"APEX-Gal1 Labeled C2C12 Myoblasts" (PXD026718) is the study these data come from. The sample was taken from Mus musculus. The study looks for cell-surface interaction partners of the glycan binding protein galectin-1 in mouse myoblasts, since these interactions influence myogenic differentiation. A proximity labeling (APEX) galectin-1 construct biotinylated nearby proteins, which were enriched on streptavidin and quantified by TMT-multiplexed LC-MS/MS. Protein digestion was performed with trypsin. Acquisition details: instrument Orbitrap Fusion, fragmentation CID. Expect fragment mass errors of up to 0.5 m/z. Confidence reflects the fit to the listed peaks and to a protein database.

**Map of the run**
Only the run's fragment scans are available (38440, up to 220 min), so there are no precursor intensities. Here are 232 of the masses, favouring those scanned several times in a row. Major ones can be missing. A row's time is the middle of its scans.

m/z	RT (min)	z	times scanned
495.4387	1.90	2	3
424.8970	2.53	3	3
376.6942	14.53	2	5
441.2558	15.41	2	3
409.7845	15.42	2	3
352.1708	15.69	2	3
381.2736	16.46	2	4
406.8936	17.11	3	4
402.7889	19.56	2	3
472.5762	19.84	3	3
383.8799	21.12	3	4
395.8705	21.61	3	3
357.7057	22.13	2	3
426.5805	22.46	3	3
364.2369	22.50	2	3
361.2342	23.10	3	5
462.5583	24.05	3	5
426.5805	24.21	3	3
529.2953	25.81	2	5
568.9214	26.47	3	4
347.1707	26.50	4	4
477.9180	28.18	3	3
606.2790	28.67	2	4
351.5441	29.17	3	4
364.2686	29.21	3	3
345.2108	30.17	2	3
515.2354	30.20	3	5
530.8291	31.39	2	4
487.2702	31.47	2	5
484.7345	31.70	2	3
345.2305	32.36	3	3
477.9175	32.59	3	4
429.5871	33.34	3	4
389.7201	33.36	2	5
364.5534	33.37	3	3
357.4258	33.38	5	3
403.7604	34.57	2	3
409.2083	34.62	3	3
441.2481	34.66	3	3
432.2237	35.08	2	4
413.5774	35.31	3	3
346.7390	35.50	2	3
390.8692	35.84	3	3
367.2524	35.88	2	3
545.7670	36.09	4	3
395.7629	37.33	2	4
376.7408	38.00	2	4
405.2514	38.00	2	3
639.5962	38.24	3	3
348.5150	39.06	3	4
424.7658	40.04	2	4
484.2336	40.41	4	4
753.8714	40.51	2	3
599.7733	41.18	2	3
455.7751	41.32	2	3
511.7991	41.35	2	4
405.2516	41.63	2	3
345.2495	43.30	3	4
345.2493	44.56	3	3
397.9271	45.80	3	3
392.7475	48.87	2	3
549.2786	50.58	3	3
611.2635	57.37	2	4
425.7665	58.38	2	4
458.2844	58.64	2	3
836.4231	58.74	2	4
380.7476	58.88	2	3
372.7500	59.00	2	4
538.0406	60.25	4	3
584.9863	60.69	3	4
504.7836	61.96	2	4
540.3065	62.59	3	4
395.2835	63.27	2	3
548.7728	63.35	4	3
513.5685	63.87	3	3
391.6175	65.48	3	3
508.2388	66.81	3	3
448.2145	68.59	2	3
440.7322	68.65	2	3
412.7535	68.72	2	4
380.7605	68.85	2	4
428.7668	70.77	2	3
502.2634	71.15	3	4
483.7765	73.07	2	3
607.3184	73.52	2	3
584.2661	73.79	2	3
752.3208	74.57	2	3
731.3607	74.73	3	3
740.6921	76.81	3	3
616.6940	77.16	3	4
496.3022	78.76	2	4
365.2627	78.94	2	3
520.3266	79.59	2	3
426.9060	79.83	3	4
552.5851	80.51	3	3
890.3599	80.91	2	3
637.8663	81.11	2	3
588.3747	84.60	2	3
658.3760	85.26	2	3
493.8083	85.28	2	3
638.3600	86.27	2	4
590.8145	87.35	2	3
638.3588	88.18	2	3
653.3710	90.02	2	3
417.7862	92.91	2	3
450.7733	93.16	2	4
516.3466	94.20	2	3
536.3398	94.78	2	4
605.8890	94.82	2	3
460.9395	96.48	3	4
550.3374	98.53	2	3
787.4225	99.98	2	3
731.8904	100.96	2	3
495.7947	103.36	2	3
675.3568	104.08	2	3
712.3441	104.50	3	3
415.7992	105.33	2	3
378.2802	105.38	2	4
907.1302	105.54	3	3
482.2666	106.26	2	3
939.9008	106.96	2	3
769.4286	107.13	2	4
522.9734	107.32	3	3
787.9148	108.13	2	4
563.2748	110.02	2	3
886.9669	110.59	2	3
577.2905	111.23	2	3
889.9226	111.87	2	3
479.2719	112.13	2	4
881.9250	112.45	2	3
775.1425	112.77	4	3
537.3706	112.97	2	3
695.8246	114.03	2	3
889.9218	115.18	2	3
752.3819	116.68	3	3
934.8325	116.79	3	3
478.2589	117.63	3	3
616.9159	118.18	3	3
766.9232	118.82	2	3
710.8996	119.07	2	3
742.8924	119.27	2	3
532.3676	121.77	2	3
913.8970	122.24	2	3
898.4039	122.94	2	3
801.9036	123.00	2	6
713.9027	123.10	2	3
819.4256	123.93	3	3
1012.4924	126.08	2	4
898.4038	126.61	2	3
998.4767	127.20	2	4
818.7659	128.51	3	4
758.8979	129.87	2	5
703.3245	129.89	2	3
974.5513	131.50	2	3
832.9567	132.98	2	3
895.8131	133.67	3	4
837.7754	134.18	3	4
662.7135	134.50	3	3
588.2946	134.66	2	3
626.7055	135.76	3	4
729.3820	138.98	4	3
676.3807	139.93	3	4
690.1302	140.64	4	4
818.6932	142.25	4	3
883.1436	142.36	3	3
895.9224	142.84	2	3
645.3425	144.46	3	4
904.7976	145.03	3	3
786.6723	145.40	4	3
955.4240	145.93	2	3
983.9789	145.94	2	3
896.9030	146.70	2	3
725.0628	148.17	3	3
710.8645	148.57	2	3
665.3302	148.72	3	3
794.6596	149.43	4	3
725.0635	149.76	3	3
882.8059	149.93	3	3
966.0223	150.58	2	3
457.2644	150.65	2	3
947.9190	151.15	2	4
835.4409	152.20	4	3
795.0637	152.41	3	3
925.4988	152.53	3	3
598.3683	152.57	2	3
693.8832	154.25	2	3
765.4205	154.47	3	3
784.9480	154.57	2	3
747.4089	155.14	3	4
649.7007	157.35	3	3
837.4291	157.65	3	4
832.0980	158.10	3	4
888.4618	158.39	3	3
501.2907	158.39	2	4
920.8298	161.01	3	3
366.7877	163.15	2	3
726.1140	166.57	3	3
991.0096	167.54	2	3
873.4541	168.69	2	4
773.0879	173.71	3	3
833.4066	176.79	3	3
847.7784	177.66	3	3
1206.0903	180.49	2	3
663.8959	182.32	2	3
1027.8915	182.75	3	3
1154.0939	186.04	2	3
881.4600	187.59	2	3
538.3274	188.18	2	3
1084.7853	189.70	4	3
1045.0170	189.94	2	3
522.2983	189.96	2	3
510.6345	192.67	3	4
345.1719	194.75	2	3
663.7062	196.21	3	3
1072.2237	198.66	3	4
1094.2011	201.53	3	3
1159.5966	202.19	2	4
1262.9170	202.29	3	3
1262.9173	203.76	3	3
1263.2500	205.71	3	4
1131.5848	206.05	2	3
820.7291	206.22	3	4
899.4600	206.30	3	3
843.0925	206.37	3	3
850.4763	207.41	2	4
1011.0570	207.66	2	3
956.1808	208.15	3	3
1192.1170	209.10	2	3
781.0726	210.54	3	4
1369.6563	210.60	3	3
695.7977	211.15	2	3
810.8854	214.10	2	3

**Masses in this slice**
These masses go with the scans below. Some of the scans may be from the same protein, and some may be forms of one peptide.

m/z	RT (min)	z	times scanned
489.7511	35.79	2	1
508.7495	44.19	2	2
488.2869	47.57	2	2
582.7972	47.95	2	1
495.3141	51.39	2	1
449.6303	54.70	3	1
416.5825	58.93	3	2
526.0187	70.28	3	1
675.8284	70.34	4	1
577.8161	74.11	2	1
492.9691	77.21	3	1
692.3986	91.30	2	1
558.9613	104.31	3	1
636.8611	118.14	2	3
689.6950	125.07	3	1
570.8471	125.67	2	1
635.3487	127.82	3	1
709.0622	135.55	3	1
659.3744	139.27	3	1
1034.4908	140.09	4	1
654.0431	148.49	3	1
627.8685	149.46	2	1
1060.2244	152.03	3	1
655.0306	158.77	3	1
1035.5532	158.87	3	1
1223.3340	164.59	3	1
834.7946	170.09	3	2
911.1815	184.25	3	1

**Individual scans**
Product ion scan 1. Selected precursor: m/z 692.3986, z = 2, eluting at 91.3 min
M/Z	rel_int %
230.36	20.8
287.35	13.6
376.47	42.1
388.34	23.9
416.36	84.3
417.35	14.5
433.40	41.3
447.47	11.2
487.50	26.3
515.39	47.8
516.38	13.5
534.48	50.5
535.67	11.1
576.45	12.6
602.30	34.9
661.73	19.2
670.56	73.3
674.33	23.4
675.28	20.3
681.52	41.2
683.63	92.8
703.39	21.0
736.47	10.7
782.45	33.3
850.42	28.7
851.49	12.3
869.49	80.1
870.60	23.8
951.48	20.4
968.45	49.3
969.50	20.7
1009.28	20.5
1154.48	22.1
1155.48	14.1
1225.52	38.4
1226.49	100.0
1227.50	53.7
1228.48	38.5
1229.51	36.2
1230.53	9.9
Assignment: [TMT6plex]-GEVSTFTGK[TMT6plex] (99%)
From: Malectin (Mlec, Q6ZQI3)
Peak annotations:
b1 287.35
y1 376.47
a2 388.34
b2 416.36
b2+i 417.35
y2 433.40
a3 487.50
b3 515.39
b3+i 516.38
y3 534.48
y3+i 535.67
b4 602.30
y4 681.52
parent-H2O(2+) 683.63
b5 703.39
y5 782.45
b6 850.42
b6+i 851.49
y6 869.49
y6+i 870.60
b7 951.48
y7 968.45
y7+i 969.50

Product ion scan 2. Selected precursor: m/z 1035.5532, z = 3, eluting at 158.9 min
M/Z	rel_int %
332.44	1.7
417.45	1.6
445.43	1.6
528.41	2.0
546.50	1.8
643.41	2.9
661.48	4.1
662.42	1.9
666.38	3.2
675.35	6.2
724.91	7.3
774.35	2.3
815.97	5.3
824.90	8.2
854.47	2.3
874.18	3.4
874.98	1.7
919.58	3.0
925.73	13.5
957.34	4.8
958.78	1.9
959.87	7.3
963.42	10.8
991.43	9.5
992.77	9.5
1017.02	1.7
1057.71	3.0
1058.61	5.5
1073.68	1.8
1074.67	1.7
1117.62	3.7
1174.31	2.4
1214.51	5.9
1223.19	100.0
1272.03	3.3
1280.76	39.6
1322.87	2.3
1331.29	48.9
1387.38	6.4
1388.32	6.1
Assignment: FAILTDPNSNDGLVTVVK[TMT6plex]PIDFETNR (99%)
From: Cadherin-2 (Cdh2, P15116)
Peak annotations:
b4 445.43
b5-H2O 528.41
b5 546.50
b6-H2O 643.41
b6 661.48
b6+i 662.42
y5 666.38
y11(2+) 774.35
y12(2+) 824.90
b8-H2O 854.47
y13(2+) 874.18
y8 991.43
b18(2+) 1057.71
b10 1073.68
y19(2+) 1174.31
y23(2+) 1387.38

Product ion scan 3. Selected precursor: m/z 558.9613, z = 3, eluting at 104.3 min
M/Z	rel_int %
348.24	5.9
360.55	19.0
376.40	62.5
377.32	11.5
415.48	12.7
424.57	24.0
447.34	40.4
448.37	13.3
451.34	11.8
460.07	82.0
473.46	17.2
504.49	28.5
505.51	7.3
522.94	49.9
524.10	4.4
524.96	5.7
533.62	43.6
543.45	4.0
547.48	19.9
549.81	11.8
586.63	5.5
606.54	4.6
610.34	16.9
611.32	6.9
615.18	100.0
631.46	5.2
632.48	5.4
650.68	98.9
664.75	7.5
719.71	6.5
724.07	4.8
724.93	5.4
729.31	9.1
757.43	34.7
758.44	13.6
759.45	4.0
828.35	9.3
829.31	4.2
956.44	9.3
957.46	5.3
Assignment: FAEVYFAQSQQK[TMT6plex] (99%)
From: Malectin (Mlec, Q6ZQI3)
Peak annotations:
b3 348.24
y4(2+) 360.55
y1 376.40
y1+i 377.32
y5(2+) 424.57
b4 447.34
b4+i 448.37
y6(2+) 460.07
y2 504.49
y2+i 505.51
y7(2+) 533.62
b10(2+) 586.63
b5 610.34
b5+i 611.32
y8(2+) 615.18
y3 632.48
b11(2+) 650.68
y9(2+) 664.75
y10(2+) 729.31
b6 757.43
b6+i 758.44
b7 828.35
b7+i 829.31
b8 956.44
b8+i 957.46

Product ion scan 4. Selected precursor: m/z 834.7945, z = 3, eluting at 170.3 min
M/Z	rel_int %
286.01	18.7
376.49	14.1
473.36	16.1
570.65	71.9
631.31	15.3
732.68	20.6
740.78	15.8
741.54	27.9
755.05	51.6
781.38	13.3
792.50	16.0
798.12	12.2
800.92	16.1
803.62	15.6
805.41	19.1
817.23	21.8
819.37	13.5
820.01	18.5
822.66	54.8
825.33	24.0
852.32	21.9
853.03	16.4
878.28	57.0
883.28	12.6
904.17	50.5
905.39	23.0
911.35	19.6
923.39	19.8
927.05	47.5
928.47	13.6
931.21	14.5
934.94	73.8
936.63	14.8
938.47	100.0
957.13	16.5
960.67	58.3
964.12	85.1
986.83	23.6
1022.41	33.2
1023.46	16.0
Assignment: FLEAGIYEVPIIITDSGNPPK[TMT6plex] (85%)
From: Cadherin-2 (Cdh2, P15116)
Peak annotations:
y1 376.49
y2 473.36
y3 570.65
b6 631.31
y12(2+) 740.78
y5 741.54
b8 923.39
y15(2+) 936.63
b9 1022.41
b9+i 1023.46

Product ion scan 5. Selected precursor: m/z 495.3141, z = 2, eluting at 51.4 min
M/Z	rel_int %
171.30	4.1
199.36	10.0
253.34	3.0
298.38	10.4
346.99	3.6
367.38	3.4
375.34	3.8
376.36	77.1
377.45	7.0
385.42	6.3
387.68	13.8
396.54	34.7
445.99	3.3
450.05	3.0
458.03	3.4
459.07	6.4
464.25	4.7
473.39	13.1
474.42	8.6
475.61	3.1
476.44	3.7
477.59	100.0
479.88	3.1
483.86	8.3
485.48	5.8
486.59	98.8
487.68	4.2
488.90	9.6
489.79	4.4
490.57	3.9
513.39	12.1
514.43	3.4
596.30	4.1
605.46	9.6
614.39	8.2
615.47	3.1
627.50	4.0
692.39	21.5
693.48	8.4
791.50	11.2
Assignment: VVVSQTK[TMT6plex] (99%)
From: Nucleolin (Ncl, P09405)
Peak annotations:
a2 171.30
b2 199.36
b3 298.38
y4(2+) 346.99
b4-H2O 367.38
y1 376.36
y1+i 377.45
b4 385.42
y5(2+) 396.54
y6(2+) 445.99
y2 477.59
a5 485.48
parent-H2O(2+) 486.59
b5 513.39
b5+i 514.43
b6-H2O 596.30
y3 605.46
b6 614.39
b6+i 615.47
y4 692.39
y4+i 693.48
y5 791.50

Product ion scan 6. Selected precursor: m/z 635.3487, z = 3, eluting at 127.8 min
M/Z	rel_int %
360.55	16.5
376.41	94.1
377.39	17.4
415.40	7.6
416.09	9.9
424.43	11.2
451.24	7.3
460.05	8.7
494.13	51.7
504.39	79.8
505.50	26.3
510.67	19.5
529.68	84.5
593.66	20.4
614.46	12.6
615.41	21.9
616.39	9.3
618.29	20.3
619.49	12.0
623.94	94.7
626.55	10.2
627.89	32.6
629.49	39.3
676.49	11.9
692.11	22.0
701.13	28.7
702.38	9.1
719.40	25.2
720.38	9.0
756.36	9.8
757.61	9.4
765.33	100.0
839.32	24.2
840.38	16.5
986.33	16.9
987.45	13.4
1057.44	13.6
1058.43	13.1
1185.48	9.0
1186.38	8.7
Compared with scan 3, this peptide measures about 229.16 Da heavier. Recurring here: that scan's y1, y2, y5(2+) and y6(2+). Shifted by that mass: that scan's b4 to 676.49, b5 to 839.32, b6 to 986.33, b7 to 1057.44, b8 to 1185.48.
Assignment: [TMT6plex]-FAEVYFAQSQQK[TMT6plex] (99%)
From: Malectin (Mlec, Q6ZQI3)
Peak annotations:
y1 376.41
y1+i 377.39
y5-H2O(2+) 415.40
y5(2+) 424.43
y6(2+) 460.05
b6(2+) 494.13
y2 504.39
y2+i 505.50
b7(2+) 529.68
b8(2+) 593.66
b9-H2O(2+) 627.89
parent-H2O(3+) 629.49
b4 676.49
b10-H2O(2+) 692.11
b10(2+) 701.13
y4 719.40
y4+i 720.38
b11(2+) 765.33
b5 839.32
b5+i 840.38
b6 986.33
b6+i 987.45
b7 1057.44
b8 1185.48

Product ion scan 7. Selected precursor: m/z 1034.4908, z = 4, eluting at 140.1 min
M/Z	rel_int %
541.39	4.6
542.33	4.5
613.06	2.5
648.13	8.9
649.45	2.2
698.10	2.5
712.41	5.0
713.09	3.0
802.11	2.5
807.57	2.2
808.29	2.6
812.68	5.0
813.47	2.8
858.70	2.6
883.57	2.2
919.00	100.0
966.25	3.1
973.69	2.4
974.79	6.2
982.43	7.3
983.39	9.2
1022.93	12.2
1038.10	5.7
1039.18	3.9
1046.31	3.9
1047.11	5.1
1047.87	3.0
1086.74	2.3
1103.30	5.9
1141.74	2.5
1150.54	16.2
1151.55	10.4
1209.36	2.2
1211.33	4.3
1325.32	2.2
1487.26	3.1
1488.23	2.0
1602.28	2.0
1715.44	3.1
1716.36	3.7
Assignment: YDEEGGGEEDQDYDLSQLQQPDTVEPDAIK[TMT6plex]PVGIR (90%)
From: Cadherin-2 (Cdh2, P15116)
Peak annotations:
y5 541.39
y10(2+) 648.13
y17(3+) 698.10
y11(2+) 712.41
y20(3+) 807.57
y22(3+) 883.57
y15(2+) 919.00
b9 966.25
y16(2+) 982.43
y18(2+) 1103.30
b20(2+) 1150.54
b11 1209.36
b13 1487.26
b13+i 1488.23
b14 1602.28
b15 1715.44
b15+i 1716.36

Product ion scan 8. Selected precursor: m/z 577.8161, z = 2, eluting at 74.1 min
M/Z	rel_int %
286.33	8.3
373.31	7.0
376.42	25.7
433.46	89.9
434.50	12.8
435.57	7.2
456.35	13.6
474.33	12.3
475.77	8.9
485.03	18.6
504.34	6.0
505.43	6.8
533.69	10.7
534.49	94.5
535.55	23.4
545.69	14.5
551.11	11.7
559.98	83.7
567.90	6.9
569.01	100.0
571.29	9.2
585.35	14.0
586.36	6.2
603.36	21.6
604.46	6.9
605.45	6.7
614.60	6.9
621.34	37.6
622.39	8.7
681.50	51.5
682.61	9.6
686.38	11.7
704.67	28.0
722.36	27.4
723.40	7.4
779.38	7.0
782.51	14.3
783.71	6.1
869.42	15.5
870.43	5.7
Compared with scan 1, the neutral mass is about 229.16 Da lighter. Shared peaks include scan 1's y1, y2, y3, y4, y5 and y6. Moved by the same mass: scan 1's b3 to 286.33, b4 to 373.31, b5 to 474.33, b6 to 621.34, b7 to 722.36.
Assignment: GEVSTFTGK[TMT6plex] (99%)
From: Malectin (Mlec, Q6ZQI3)
Peak annotations:
b3 286.33
b4 373.31
y1 376.42
y2 433.46
y2+i 434.50
b5-H2O 456.35
b5 474.33
y7(2+) 485.03
y3 534.49
y3+i 535.55
parent-H2O(2+) 569.01
b6-H2O 603.36
b6-H2O+i 604.46
b6 621.34
b6+i 622.39
y4 681.50
y4+i 682.61
b7 722.36
b7+i 723.40
b8 779.38
y5 782.51
y6 869.42
y6+i 870.43

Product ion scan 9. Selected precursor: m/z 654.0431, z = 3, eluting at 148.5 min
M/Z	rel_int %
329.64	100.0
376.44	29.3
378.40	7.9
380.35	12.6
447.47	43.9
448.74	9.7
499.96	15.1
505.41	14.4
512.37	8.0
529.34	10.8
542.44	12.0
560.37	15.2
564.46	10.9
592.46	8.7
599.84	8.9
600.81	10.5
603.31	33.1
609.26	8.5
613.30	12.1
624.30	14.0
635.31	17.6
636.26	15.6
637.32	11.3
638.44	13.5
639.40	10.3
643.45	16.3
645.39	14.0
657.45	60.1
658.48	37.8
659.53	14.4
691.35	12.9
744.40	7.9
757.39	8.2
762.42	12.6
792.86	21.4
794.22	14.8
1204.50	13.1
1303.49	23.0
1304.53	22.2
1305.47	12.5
Assignment: MFVLTVAAENQVPLAK[TMT6plex] (99%)
From: Cadherin-2 (Cdh2, P15116)
Peak annotations:
y4(2+) 329.64
y1 376.44
b3 378.40
y2 447.47
y7(2+) 499.96
y3-H2O 542.44
y3 560.37
y8(2+) 564.46
b5 592.46
y9(2+) 599.84
y10(2+) 635.31
b12-H2O(2+) 643.45
y4 657.45
b6 691.35
b7-H2O 744.40
b14(2+) 757.39
b7 762.42
b15(2+) 792.86
b11 1204.50
b12 1303.49
b12+i 1304.53

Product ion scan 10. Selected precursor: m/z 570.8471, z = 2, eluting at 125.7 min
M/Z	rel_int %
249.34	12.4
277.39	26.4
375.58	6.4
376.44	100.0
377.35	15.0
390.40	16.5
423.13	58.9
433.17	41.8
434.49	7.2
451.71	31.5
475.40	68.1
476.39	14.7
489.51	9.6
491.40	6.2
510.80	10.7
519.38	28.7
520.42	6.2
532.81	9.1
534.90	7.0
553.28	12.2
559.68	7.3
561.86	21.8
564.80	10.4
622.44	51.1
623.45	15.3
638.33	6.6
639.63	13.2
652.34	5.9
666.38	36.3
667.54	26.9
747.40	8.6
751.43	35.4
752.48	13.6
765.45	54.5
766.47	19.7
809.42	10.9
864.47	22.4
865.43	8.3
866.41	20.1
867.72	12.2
Assignment: LYIEFVK[TMT6plex] (98%)
From: Malectin (Mlec, Q6ZQI3)
Peak annotations:
a2 249.34
b2 277.39
y1 or y4(2+) 376.44
b3 390.40
y5(2+) 433.17
y2 475.40
y2+i 476.39
a4 491.40
b4 519.38
b4+i 520.42
parent-H2O(2+) 561.86
y3 622.44
y3+i 623.45
a5 638.33
b5 666.38
b6-H2O 747.40
y4 751.43
y4+i 752.48
b6 765.45
b6+i 766.47
y5 864.47
y5+i 865.43

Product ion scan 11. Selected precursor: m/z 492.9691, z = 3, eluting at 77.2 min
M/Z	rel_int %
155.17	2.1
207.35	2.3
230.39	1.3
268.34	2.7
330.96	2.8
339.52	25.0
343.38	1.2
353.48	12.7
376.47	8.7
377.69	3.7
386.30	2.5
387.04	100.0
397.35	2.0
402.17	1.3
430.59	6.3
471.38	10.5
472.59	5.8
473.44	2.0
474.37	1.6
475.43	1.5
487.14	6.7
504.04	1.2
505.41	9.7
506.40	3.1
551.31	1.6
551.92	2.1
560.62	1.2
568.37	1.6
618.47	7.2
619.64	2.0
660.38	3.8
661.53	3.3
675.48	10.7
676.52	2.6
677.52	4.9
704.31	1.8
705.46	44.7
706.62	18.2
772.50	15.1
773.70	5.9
Assignment: [TMT6plex]-LQPHPGLEK[TMT6plex] (99%)
From: Malectin (Mlec, Q6ZQI3)
Peak annotations:
b4(2+) 353.48
y1 376.47
y5(2+) 387.04
b6(2+) 430.59
b2 471.38
y2 505.41
y2+i 506.40
y3 618.47
y3+i 619.64
y4 675.48
y4+i 676.52
b4 705.46
b4+i 706.62
y5 772.50
y5+i 773.70

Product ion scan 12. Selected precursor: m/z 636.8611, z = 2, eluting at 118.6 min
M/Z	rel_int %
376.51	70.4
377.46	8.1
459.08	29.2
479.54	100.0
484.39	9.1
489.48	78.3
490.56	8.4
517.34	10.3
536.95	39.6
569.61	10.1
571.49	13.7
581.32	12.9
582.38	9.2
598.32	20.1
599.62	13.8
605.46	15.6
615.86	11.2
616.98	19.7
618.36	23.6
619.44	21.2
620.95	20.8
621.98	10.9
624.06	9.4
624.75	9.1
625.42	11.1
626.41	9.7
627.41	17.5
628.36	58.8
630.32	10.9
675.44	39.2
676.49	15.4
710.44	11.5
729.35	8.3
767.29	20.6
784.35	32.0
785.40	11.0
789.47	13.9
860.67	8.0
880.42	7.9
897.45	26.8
Assignment: LSDPANWLK[TMT6plex] (99%)
From: Cadherin-2 (Cdh2, P15116)
Peak annotations:
y6(2+) 479.54
b5 484.39
y2 489.48
y2+i 490.56
y7(2+) 536.95
b6-NH3 581.32
b6 598.32
y3 675.44
y3+i 676.49
b7-NH3 767.29
b7 784.35
b7+i 785.40
y4 789.47
b8-NH3 880.42
b8 897.45

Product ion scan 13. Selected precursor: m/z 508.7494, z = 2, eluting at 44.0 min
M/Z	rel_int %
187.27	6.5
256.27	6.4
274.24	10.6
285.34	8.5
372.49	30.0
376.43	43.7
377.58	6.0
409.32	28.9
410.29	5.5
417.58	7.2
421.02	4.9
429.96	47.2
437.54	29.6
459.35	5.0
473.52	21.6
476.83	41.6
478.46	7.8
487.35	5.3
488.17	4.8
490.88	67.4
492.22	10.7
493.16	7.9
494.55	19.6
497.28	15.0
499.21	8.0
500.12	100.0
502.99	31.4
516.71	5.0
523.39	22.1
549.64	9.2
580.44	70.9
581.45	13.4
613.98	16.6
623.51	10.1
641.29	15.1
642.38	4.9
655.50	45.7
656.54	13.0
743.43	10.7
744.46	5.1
Assignment: ASDYGM[Oxidation]K[TMT6plex] (99%)
From: Malectin (Mlec, Q6ZQI3)
Peak annotations:
b3-H2O 256.27
b3 274.24
y4(2+) 372.49
y1 376.43
y1+i 377.58
a4 409.32
y5(2+) 429.96
y6(2+) 473.52
parent-H2O(2+) 500.12
y2 523.39
y3 580.44
y3+i 581.45
b6 641.29
b6+i 642.38
y4 743.43
y4+i 744.46

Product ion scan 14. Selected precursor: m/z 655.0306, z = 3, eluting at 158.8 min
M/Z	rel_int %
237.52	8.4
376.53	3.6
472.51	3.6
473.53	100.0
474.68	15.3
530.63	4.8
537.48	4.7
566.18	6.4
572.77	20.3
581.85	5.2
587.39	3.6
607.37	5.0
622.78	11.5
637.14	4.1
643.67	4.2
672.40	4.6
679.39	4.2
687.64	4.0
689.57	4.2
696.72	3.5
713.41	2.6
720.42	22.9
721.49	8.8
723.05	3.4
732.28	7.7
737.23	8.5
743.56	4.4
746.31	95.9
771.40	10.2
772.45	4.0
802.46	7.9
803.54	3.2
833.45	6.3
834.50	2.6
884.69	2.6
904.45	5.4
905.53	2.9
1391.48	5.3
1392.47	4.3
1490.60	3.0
Assignment: VC[Carbamidomethyl]ALYILAGTVDDVPK[TMT6plex] (99%)
From: Malectin (Mlec, Q6ZQI3)
Peak annotations:
y2(2+) 237.52
y1 376.53
b9-H2O(2+) 472.51
y2 473.53
y2+i 474.68
y8(2+) 530.63
y9(2+) 566.18
b5 607.37
y10(2+) 622.78
b13(2+) 696.72
b6 720.42
b6+i 721.49
b14-H2O(2+) 737.23
b14(2+) 746.31
y5 802.46
y5+i 803.54
b7 833.45
b7+i 834.50
b8 904.45
b8+i 905.53
b14 1490.60

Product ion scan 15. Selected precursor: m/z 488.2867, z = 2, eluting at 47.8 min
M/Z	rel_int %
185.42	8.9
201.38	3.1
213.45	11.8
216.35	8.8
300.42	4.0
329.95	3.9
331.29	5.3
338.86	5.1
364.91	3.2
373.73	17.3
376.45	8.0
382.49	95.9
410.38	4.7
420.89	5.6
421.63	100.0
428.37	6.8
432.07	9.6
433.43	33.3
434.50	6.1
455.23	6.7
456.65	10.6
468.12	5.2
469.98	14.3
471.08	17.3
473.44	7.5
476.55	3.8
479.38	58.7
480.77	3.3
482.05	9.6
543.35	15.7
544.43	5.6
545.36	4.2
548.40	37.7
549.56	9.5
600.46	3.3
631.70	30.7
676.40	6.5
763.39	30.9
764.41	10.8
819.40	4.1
Assignment: LVSQDGK[TMT6plex] (99%)
From: Nucleolin (Ncl, P09405)
Peak annotations:
a2 185.42
b2 213.45
b3 300.42
y4(2+) 338.86
y1 376.45
y5(2+) 382.49
b4-H2O 410.38
b4 428.37
y6(2+) 432.07
y2 433.43
y2+i 434.50
parent-H2O(2+) 479.38
b5 543.35
b5+i 544.43
y3 548.40
y3+i 549.56
b6 600.46
y4 676.40
y5 763.39
y5+i 764.41

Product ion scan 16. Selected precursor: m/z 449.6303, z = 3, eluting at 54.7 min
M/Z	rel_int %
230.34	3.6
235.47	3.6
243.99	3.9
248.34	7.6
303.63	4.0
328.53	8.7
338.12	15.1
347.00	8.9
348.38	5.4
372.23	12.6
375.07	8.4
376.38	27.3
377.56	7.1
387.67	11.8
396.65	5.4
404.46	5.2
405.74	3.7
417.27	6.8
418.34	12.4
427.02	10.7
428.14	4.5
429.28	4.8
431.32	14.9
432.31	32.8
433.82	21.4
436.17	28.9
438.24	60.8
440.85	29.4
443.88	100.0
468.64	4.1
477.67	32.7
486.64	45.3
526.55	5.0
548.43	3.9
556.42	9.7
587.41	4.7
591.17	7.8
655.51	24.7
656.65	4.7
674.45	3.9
Assignment: K[TMT6plex]VVVSQTK[TMT6plex] (45%); [TMT6plex]-KVVVSQTK[TMT6plex] (10%)
From: Nucleolin (Ncl, P09405), if the peptide is right
Peak annotations (top candidate):
b4(2+) 328.53
y4(2+) 347.00
b5(2+) 372.23
y1 376.38
y1+i 377.56
b6-H2O(2+) 427.02
b6(2+) 436.17
parent-H2O(3+) 443.88
y2 or b7-H2O(2+) 477.67
b7(2+) 486.64
b3 556.42
y3-H2O 587.41
b4 655.51
b4+i 656.65

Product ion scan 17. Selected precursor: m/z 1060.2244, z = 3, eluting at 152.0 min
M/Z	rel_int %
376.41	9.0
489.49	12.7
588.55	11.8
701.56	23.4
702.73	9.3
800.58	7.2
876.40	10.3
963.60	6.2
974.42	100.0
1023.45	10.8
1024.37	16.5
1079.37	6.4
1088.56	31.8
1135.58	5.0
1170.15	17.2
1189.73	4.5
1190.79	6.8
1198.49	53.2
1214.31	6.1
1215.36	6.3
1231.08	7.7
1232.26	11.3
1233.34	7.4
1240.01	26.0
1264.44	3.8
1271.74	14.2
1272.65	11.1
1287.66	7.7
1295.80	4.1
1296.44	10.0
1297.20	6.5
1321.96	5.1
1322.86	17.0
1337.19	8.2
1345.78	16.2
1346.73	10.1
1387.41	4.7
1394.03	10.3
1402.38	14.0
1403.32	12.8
Assignment: YNEETFGYEVPVK[TMT6plex]EEGDYVLVLK[TMT6plex] (99%)
From: Malectin (Mlec, Q6ZQI3)
Peak annotations:
y1 376.41
y2 489.49
y3 588.55
y4 701.56
y4+i 702.73
y5 800.58
y11(2+) 876.40
y6 963.60
y13(2+) 974.42
y15-H2O(2+) 1079.37
y15(2+) 1088.56
y16(2+) 1170.15
y17(2+) 1198.49
b19(2+) 1240.01
y18(2+) 1271.74
b20(2+) 1296.44
b21(2+) 1345.78
y10 or b22-NH3(2+) 1394.03
b22(2+) 1402.38

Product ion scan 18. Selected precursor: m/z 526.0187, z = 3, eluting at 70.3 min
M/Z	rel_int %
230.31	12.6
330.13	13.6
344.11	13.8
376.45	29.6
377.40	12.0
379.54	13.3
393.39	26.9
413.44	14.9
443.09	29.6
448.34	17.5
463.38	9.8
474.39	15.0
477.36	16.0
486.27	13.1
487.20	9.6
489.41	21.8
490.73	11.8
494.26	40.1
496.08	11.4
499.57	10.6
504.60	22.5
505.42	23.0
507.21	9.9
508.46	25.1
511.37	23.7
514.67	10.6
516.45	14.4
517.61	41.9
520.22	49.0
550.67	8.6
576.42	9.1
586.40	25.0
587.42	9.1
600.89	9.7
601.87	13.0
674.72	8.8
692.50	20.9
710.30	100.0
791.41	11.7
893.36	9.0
Against scan 5, this peptide measures about 586.42 Da heavier. The peaks in common include scan 5's y1, y2, y4 and y5.
Assignment: [TMT6plex]-K[TMT6plex]VVVSQTK[TMT6plex] (99%)
From: Nucleolin (Ncl, P09405)
Peak annotations:
b2(2+) 344.11
y1 376.45
b3(2+) 393.39
b4(2+) 443.09
y2 477.36
parent-H2O(3+) 520.22
b6(2+) 550.67
b7(2+) 600.89
y4 692.50
y5 791.41

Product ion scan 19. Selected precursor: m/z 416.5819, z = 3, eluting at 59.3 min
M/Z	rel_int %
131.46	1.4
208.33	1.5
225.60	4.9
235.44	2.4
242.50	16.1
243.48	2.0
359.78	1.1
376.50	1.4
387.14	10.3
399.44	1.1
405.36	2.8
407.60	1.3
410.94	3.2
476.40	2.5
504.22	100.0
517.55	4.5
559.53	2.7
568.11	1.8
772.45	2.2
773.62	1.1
Compared with scan 11, the neutral mass is about 229.16 Da lighter. The peaks in common include scan 11's y5 and y5(2+). Moved by the same mass: scan 11's b2 to 242.50, b4 to 476.40.
Assignment: LQPHPGLEK[TMT6plex] (98%)
From: Malectin (Mlec, Q6ZQI3)
Peak annotations:
b2 242.50
y5(2+) 387.14
parent-H2O(3+) 410.94
b4 476.40
y7(2+) 504.22
y5 772.45
y5+i 773.62

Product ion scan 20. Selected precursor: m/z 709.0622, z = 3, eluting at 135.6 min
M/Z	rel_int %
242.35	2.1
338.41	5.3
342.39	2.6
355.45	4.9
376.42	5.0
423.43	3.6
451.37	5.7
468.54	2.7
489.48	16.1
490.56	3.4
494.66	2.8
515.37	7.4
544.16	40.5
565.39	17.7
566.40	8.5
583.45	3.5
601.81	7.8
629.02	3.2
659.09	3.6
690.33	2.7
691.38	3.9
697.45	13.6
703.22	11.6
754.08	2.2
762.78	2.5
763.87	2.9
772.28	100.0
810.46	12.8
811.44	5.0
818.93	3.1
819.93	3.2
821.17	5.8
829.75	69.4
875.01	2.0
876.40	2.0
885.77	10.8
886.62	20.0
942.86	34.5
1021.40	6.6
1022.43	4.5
Assignment: QLLIDPEDDVRDNILK[TMT6plex] (99%)
From: Cadherin-2 (Cdh2, P15116) (or a close relative)
Peak annotations:
b2 242.35
b3-NH3 338.41
b3 355.45
y1 376.42
b4-NH3 451.37
b4 468.54
y2 489.48
y2+i 490.56
y6(2+) 494.66
y7(2+) 544.16
b5-H2O 565.39
b5-H2O+i 566.40
b5 583.45
y8(2+) 601.81
y9(2+) 659.09
parent-H2O(3+) 703.22
y11(2+) 772.28
b14(2+) 818.93
y12(2+) 829.75
y13(2+) 885.77
y14(2+) 942.86

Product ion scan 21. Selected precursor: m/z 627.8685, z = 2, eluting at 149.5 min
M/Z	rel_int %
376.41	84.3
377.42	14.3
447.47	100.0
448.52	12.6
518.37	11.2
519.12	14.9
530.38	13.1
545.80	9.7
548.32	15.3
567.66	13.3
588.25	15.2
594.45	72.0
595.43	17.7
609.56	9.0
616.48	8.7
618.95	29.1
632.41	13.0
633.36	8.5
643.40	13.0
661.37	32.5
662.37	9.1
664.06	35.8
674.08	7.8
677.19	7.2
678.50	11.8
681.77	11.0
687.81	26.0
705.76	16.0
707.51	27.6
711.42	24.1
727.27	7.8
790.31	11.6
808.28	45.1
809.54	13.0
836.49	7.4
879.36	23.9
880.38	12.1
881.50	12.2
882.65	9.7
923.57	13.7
Assignment: FAISELFAK[TMT6plex] (99%)
From: Nucleolin (Ncl, P09405)
Peak annotations:
y1 376.41
y1+i 377.42
y2 447.47
y2+i 448.52
b5-H2O 530.38
b5 548.32
y3 594.45
y3+i 595.43
parent-H2O(2+) 618.95
b6-H2O 643.40
b6 661.37
b6+i 662.37
y4 707.51
y5 836.49
b8 879.36
b8+i 880.38
y6 923.57

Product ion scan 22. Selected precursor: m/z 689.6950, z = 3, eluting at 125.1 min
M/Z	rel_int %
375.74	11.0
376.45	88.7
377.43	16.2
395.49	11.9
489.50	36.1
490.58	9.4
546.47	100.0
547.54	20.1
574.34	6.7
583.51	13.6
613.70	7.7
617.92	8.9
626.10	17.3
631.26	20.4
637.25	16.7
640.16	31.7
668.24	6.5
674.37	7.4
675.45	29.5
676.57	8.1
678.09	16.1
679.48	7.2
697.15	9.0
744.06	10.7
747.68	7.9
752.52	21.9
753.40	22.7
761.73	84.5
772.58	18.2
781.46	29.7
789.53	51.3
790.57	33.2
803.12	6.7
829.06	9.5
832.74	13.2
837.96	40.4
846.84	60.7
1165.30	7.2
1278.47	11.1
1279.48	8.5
Assignment: SAAPHPGDIGDFINEGLK[TMT6plex] (99%)
From: Cadherin-2 (Cdh2, P15116)
Peak annotations:
y1 376.45
y1+i 377.43
y5(2+) 395.49
y2 489.50
y2+i 490.58
y3 546.47
y3+i 547.54
b12-H2O(2+) 574.34
b12(2+) 583.51
y15(3+) 613.70
y16(3+) 637.25
b13(2+) 640.16
y10(2+) 668.24
y4 675.45
y4+i 676.57
b14(2+) 697.15
b15-H2O(2+) 752.52
b15(2+) 761.73
y5-NH3 772.58
y5 789.53
y5+i 790.57
b17(2+) 846.84
b13 1278.47
b13+i 1279.48

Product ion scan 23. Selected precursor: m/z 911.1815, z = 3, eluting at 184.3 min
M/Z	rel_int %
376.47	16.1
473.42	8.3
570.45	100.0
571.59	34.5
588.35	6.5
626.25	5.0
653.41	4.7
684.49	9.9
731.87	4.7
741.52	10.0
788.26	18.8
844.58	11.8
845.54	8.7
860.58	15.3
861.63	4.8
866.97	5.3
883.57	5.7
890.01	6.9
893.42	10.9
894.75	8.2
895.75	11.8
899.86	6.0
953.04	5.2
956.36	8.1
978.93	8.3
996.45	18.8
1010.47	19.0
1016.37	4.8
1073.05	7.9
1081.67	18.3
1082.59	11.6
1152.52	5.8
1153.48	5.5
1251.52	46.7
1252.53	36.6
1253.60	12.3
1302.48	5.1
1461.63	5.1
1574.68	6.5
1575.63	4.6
Compared with scan 4, the neutral mass is about 229.16 Da heavier. Shared peaks include scan 4's y1, y2, y3 and y5. Shifted by that mass: that scan's b6 to 860.58.
Assignment: [TMT6plex]-FLEAGIYEVPIIITDSGNPPK[TMT6plex] (99%)
From: Cadherin-2 (Cdh2, P15116)
Peak annotations:
y1 376.47
y2 473.42
y3 570.45
y3+i 571.59
y4 684.49
y5 741.52
b12(2+) 788.26
b13(2+) 844.58
b6 860.58
b6+i 861.63
b16(2+) 996.45
b18(2+) 1081.67

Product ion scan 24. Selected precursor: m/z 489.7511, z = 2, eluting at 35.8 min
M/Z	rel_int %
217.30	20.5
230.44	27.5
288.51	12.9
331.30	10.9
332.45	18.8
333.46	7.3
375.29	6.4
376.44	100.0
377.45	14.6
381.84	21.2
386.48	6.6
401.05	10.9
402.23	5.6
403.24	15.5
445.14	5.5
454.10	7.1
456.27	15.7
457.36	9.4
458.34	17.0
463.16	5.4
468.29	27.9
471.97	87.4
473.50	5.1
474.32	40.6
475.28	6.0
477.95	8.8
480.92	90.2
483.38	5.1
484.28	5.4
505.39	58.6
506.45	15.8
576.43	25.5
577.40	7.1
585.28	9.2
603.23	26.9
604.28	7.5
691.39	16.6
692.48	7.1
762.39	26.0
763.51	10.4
Assignment: SEADAEK[TMT6plex] (98%)
From: Nucleolin (Ncl, P09405)
Peak annotations:
b2 217.30
a4 375.29
y1 376.44
y1+i 377.45
y5(2+) 381.84
b4 403.24
b5-H2O 456.27
b5 474.32
b5+i 475.28
parent-H2O(2+) 480.92
y2 505.39
y2+i 506.45
y3 576.43
y3+i 577.40
b6-H2O 585.28
b6 603.23
b6+i 604.28
y4 691.39
y4+i 692.48
y5 762.39
y5+i 763.51

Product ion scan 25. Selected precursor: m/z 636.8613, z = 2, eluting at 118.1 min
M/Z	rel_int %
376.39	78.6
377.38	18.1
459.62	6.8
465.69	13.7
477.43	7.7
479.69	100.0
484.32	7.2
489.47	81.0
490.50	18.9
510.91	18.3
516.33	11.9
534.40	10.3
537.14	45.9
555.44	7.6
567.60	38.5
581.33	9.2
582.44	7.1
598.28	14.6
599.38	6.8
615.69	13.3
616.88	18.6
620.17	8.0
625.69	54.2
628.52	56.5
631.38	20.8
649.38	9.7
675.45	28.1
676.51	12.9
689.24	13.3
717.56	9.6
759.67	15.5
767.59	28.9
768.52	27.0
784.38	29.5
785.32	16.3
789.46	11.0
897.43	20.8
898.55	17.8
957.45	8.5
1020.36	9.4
Same precursor as scan 12 and at about the same time. Shared peaks include scan 12's b6, b7, b8, y2, y3, y4, y6(2+) and y7(2+).
Assignment: LSDPANWLK[TMT6plex] (99%)
From: Cadherin-2 (Cdh2, P15116)
Peak annotations:
y1 376.39
y1+i 377.38
y6(2+) 479.69
b5 484.32
y2 489.47
y2+i 490.50
y7(2+) 537.14
b6-NH3 581.33
b6 598.28
b6+i 599.38
y3 675.45
y3+i 676.51
b7 784.38
b7+i 785.32
y4 789.46
b8 897.43
y6 957.45

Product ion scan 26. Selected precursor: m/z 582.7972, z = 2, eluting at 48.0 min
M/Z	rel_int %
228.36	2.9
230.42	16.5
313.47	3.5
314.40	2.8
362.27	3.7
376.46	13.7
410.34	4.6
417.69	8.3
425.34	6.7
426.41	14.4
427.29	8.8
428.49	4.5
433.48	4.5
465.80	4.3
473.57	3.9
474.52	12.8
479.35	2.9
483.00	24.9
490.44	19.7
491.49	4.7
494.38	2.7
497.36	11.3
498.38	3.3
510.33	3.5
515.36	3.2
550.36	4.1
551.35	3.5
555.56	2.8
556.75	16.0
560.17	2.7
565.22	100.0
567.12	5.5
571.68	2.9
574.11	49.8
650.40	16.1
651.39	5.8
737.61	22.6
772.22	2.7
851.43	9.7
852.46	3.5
Assignment: EALNSC[Carbamidomethyl]NK[TMT6plex] (99%)
From: Nucleolin (Ncl, P09405)
Peak annotations:
y1 376.46
b4-H2O 410.34
y5(2+) 426.41
y6(2+) 483.00
y2 490.44
y2+i 491.49
b5-H2O 497.36
b5 515.36
parent-H2O(2+) 574.11
y3 650.40
y3+i 651.39
y4 737.61
y5 851.43
y5+i 852.46

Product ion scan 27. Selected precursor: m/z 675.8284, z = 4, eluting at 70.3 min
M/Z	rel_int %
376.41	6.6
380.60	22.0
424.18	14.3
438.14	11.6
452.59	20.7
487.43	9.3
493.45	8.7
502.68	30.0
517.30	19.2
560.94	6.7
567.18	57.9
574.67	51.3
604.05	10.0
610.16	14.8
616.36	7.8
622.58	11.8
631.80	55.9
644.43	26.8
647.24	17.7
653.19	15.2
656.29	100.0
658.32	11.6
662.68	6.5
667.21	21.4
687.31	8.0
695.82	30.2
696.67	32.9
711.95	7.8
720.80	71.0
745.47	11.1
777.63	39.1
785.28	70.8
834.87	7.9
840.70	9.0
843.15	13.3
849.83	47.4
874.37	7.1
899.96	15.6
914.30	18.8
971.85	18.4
Assignment: K[TMT6plex]EEEEEEEEYDEGSNLK[TMT6plex]R (95%)
From: Malectin (Mlec, Q6ZQI3)
Peak annotations:
y4(2+) 380.60
y6(2+) 452.59
b2 487.43
b6(2+) 502.68
b3 616.36
y9(2+) 656.29
b9(2+) or y15(3+) 695.82
y10(2+) 720.80
b4 745.47
b10(2+) 777.63
y11(2+) 785.28
b11(2+) 834.87
y12(2+) 849.83
b5 874.37
y13(2+) 914.30
b14(2+) 971.85

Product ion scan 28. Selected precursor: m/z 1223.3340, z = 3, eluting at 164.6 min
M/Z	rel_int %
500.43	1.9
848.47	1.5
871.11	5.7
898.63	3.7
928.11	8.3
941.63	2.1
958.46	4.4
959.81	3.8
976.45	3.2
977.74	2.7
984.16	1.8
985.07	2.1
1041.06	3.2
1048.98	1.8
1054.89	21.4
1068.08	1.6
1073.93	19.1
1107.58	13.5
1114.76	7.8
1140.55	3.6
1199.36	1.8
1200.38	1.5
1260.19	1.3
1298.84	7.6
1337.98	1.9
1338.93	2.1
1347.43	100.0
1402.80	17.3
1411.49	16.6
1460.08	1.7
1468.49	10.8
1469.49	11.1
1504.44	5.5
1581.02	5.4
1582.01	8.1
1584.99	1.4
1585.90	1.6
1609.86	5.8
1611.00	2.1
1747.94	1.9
Assignment: YSVTGPGADQPPTGIFIINPISGQLSVTK[TMT6plex]PLDR (90%)
From: Cadherin-2 (Cdh2, P15116)
Peak annotations:
b9 848.47
y6-NH3 941.63
b10 976.45
y17(2+) 1041.06
y25(2+) 1468.49
y28(2+) 1581.02
y29(2+) 1609.86

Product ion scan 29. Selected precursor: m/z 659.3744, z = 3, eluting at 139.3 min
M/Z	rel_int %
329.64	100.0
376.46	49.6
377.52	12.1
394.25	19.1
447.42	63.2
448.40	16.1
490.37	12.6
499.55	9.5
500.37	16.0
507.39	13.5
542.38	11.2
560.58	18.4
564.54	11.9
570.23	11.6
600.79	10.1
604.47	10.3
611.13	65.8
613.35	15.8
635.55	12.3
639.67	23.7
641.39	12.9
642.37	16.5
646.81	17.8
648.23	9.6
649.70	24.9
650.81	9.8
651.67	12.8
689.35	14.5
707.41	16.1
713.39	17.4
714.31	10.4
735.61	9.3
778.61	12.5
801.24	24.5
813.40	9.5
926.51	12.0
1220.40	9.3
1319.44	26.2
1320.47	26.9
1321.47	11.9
Against scan 9, this peptide measures about 15.99 Da heavier. The peaks in common include that scan's y1, y2, y3, y4(2+), y8(2+) and y10(2+). Shifted by that mass, divided by the ion's charge: scan 9's b3 to 394.25, b6 to 707.41, b7 to 778.61, b15(2+) to 801.24.
Assignment: M[Oxidation]FVLTVAAENQVPLAK[TMT6plex] (99%)
From: Cadherin-2 (Cdh2, P15116)
Peak annotations:
y4(2+) 329.64
y1 376.46
y1+i 377.52
b3 394.25
y2 447.42
y2+i 448.40
b4 507.39
y3 560.58
y8(2+) 564.54
b11(2+) 611.13
y10(2+) 635.55
b12-H2O(2+) 651.67
b6 707.41
y12(2+) 735.61
b7 778.61
b15(2+) 801.24

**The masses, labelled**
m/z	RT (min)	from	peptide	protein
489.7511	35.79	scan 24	SEADAEK[TMT6plex]	Ncl
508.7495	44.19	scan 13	ASDYGM[Oxidation]K[TMT6plex]	Mlec
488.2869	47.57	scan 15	LVSQDGK[TMT6plex]	Ncl
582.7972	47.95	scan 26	EALNSC[Carbamidomethyl]NK[TMT6plex]	Ncl
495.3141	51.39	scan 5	VVVSQTK[TMT6plex]	Ncl
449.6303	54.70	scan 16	K[TMT6plex]VVVSQTK[TMT6plex] (only a guess)	Ncl, if the peptide is right
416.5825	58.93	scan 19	LQPHPGLEK[TMT6plex]	Mlec
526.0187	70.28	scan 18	[TMT6plex]-K[TMT6plex]VVVSQTK[TMT6plex]	Ncl
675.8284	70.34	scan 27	K[TMT6plex]EEEEEEEEYDEGSNLK[TMT6plex]R	Mlec
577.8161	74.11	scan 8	GEVSTFTGK[TMT6plex]	Mlec
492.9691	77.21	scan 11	[TMT6plex]-LQPHPGLEK[TMT6plex]	Mlec
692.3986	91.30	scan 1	[TMT6plex]-GEVSTFTGK[TMT6plex]	Mlec
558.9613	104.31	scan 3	FAEVYFAQSQQK[TMT6plex]	Mlec
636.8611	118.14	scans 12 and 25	LSDPANWLK[TMT6plex]	Cdh2
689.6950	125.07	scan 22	SAAPHPGDIGDFINEGLK[TMT6plex]	Cdh2
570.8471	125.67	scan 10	LYIEFVK[TMT6plex]	Mlec
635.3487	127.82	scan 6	[TMT6plex]-FAEVYFAQSQQK[TMT6plex]	Mlec
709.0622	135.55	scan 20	QLLIDPEDDVRDNILK[TMT6plex]	Cdh2 (or a close relative)
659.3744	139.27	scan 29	M[Oxidation]FVLTVAAENQVPLAK[TMT6plex]	Cdh2
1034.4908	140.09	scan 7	YDEEGGGEEDQDYDLSQLQQPDTVEPDAIK[TMT6plex]PVGIR	Cdh2
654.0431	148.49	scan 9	MFVLTVAAENQVPLAK[TMT6plex]	Cdh2
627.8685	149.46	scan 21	FAISELFAK[TMT6plex]	Ncl
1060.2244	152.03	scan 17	YNEETFGYEVPVK[TMT6plex]EEGDYVLVLK[TMT6plex]	Mlec
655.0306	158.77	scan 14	VC[Carbamidomethyl]ALYILAGTVDDVPK[TMT6plex]	Mlec
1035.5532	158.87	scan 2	FAILTDPNSNDGLVTVVK[TMT6plex]PIDFETNR	Cdh2
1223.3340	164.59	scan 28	YSVTGPGADQPPTGIFIINPISGQLSVTK[TMT6plex]PLDR	Cdh2
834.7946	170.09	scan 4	FLEAGIYEVPIIITDSGNPPK[TMT6plex]	Cdh2
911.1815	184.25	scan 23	[TMT6plex]-FLEAGIYEVPIIITDSGNPPK[TMT6plex]	Cdh2

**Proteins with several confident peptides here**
- Scans 1, 3, 6, 8, 10, 11, 13, 14, 17, 19 and 27: 8 peptides of Malectin (Mlec, Q6ZQI3). These scans cover residues 78-84, 103-137, 181-196 and 204-246 of its 291 residues.
- Scans 2, 4, 7, 9, 12, 20, 22, 23, 25, 28 and 29: 8 peptides of Cadherin-2 (Cdh2, P15116). These scans cover residues 195-227, 431-472, 537-545, 670-690, 757-807 and 824-841 of its 906 residues. 1 of the peptides could also come from a close relative.
- Scans 5, 15, 18, 21, 24 and 26: 6 peptides of Nucleolin (Ncl, P09405). These scans cover residues 63-70, 327-335, 423-429, 440-446 and 539-546 of its 707 residues. Scan 16 may belong here too.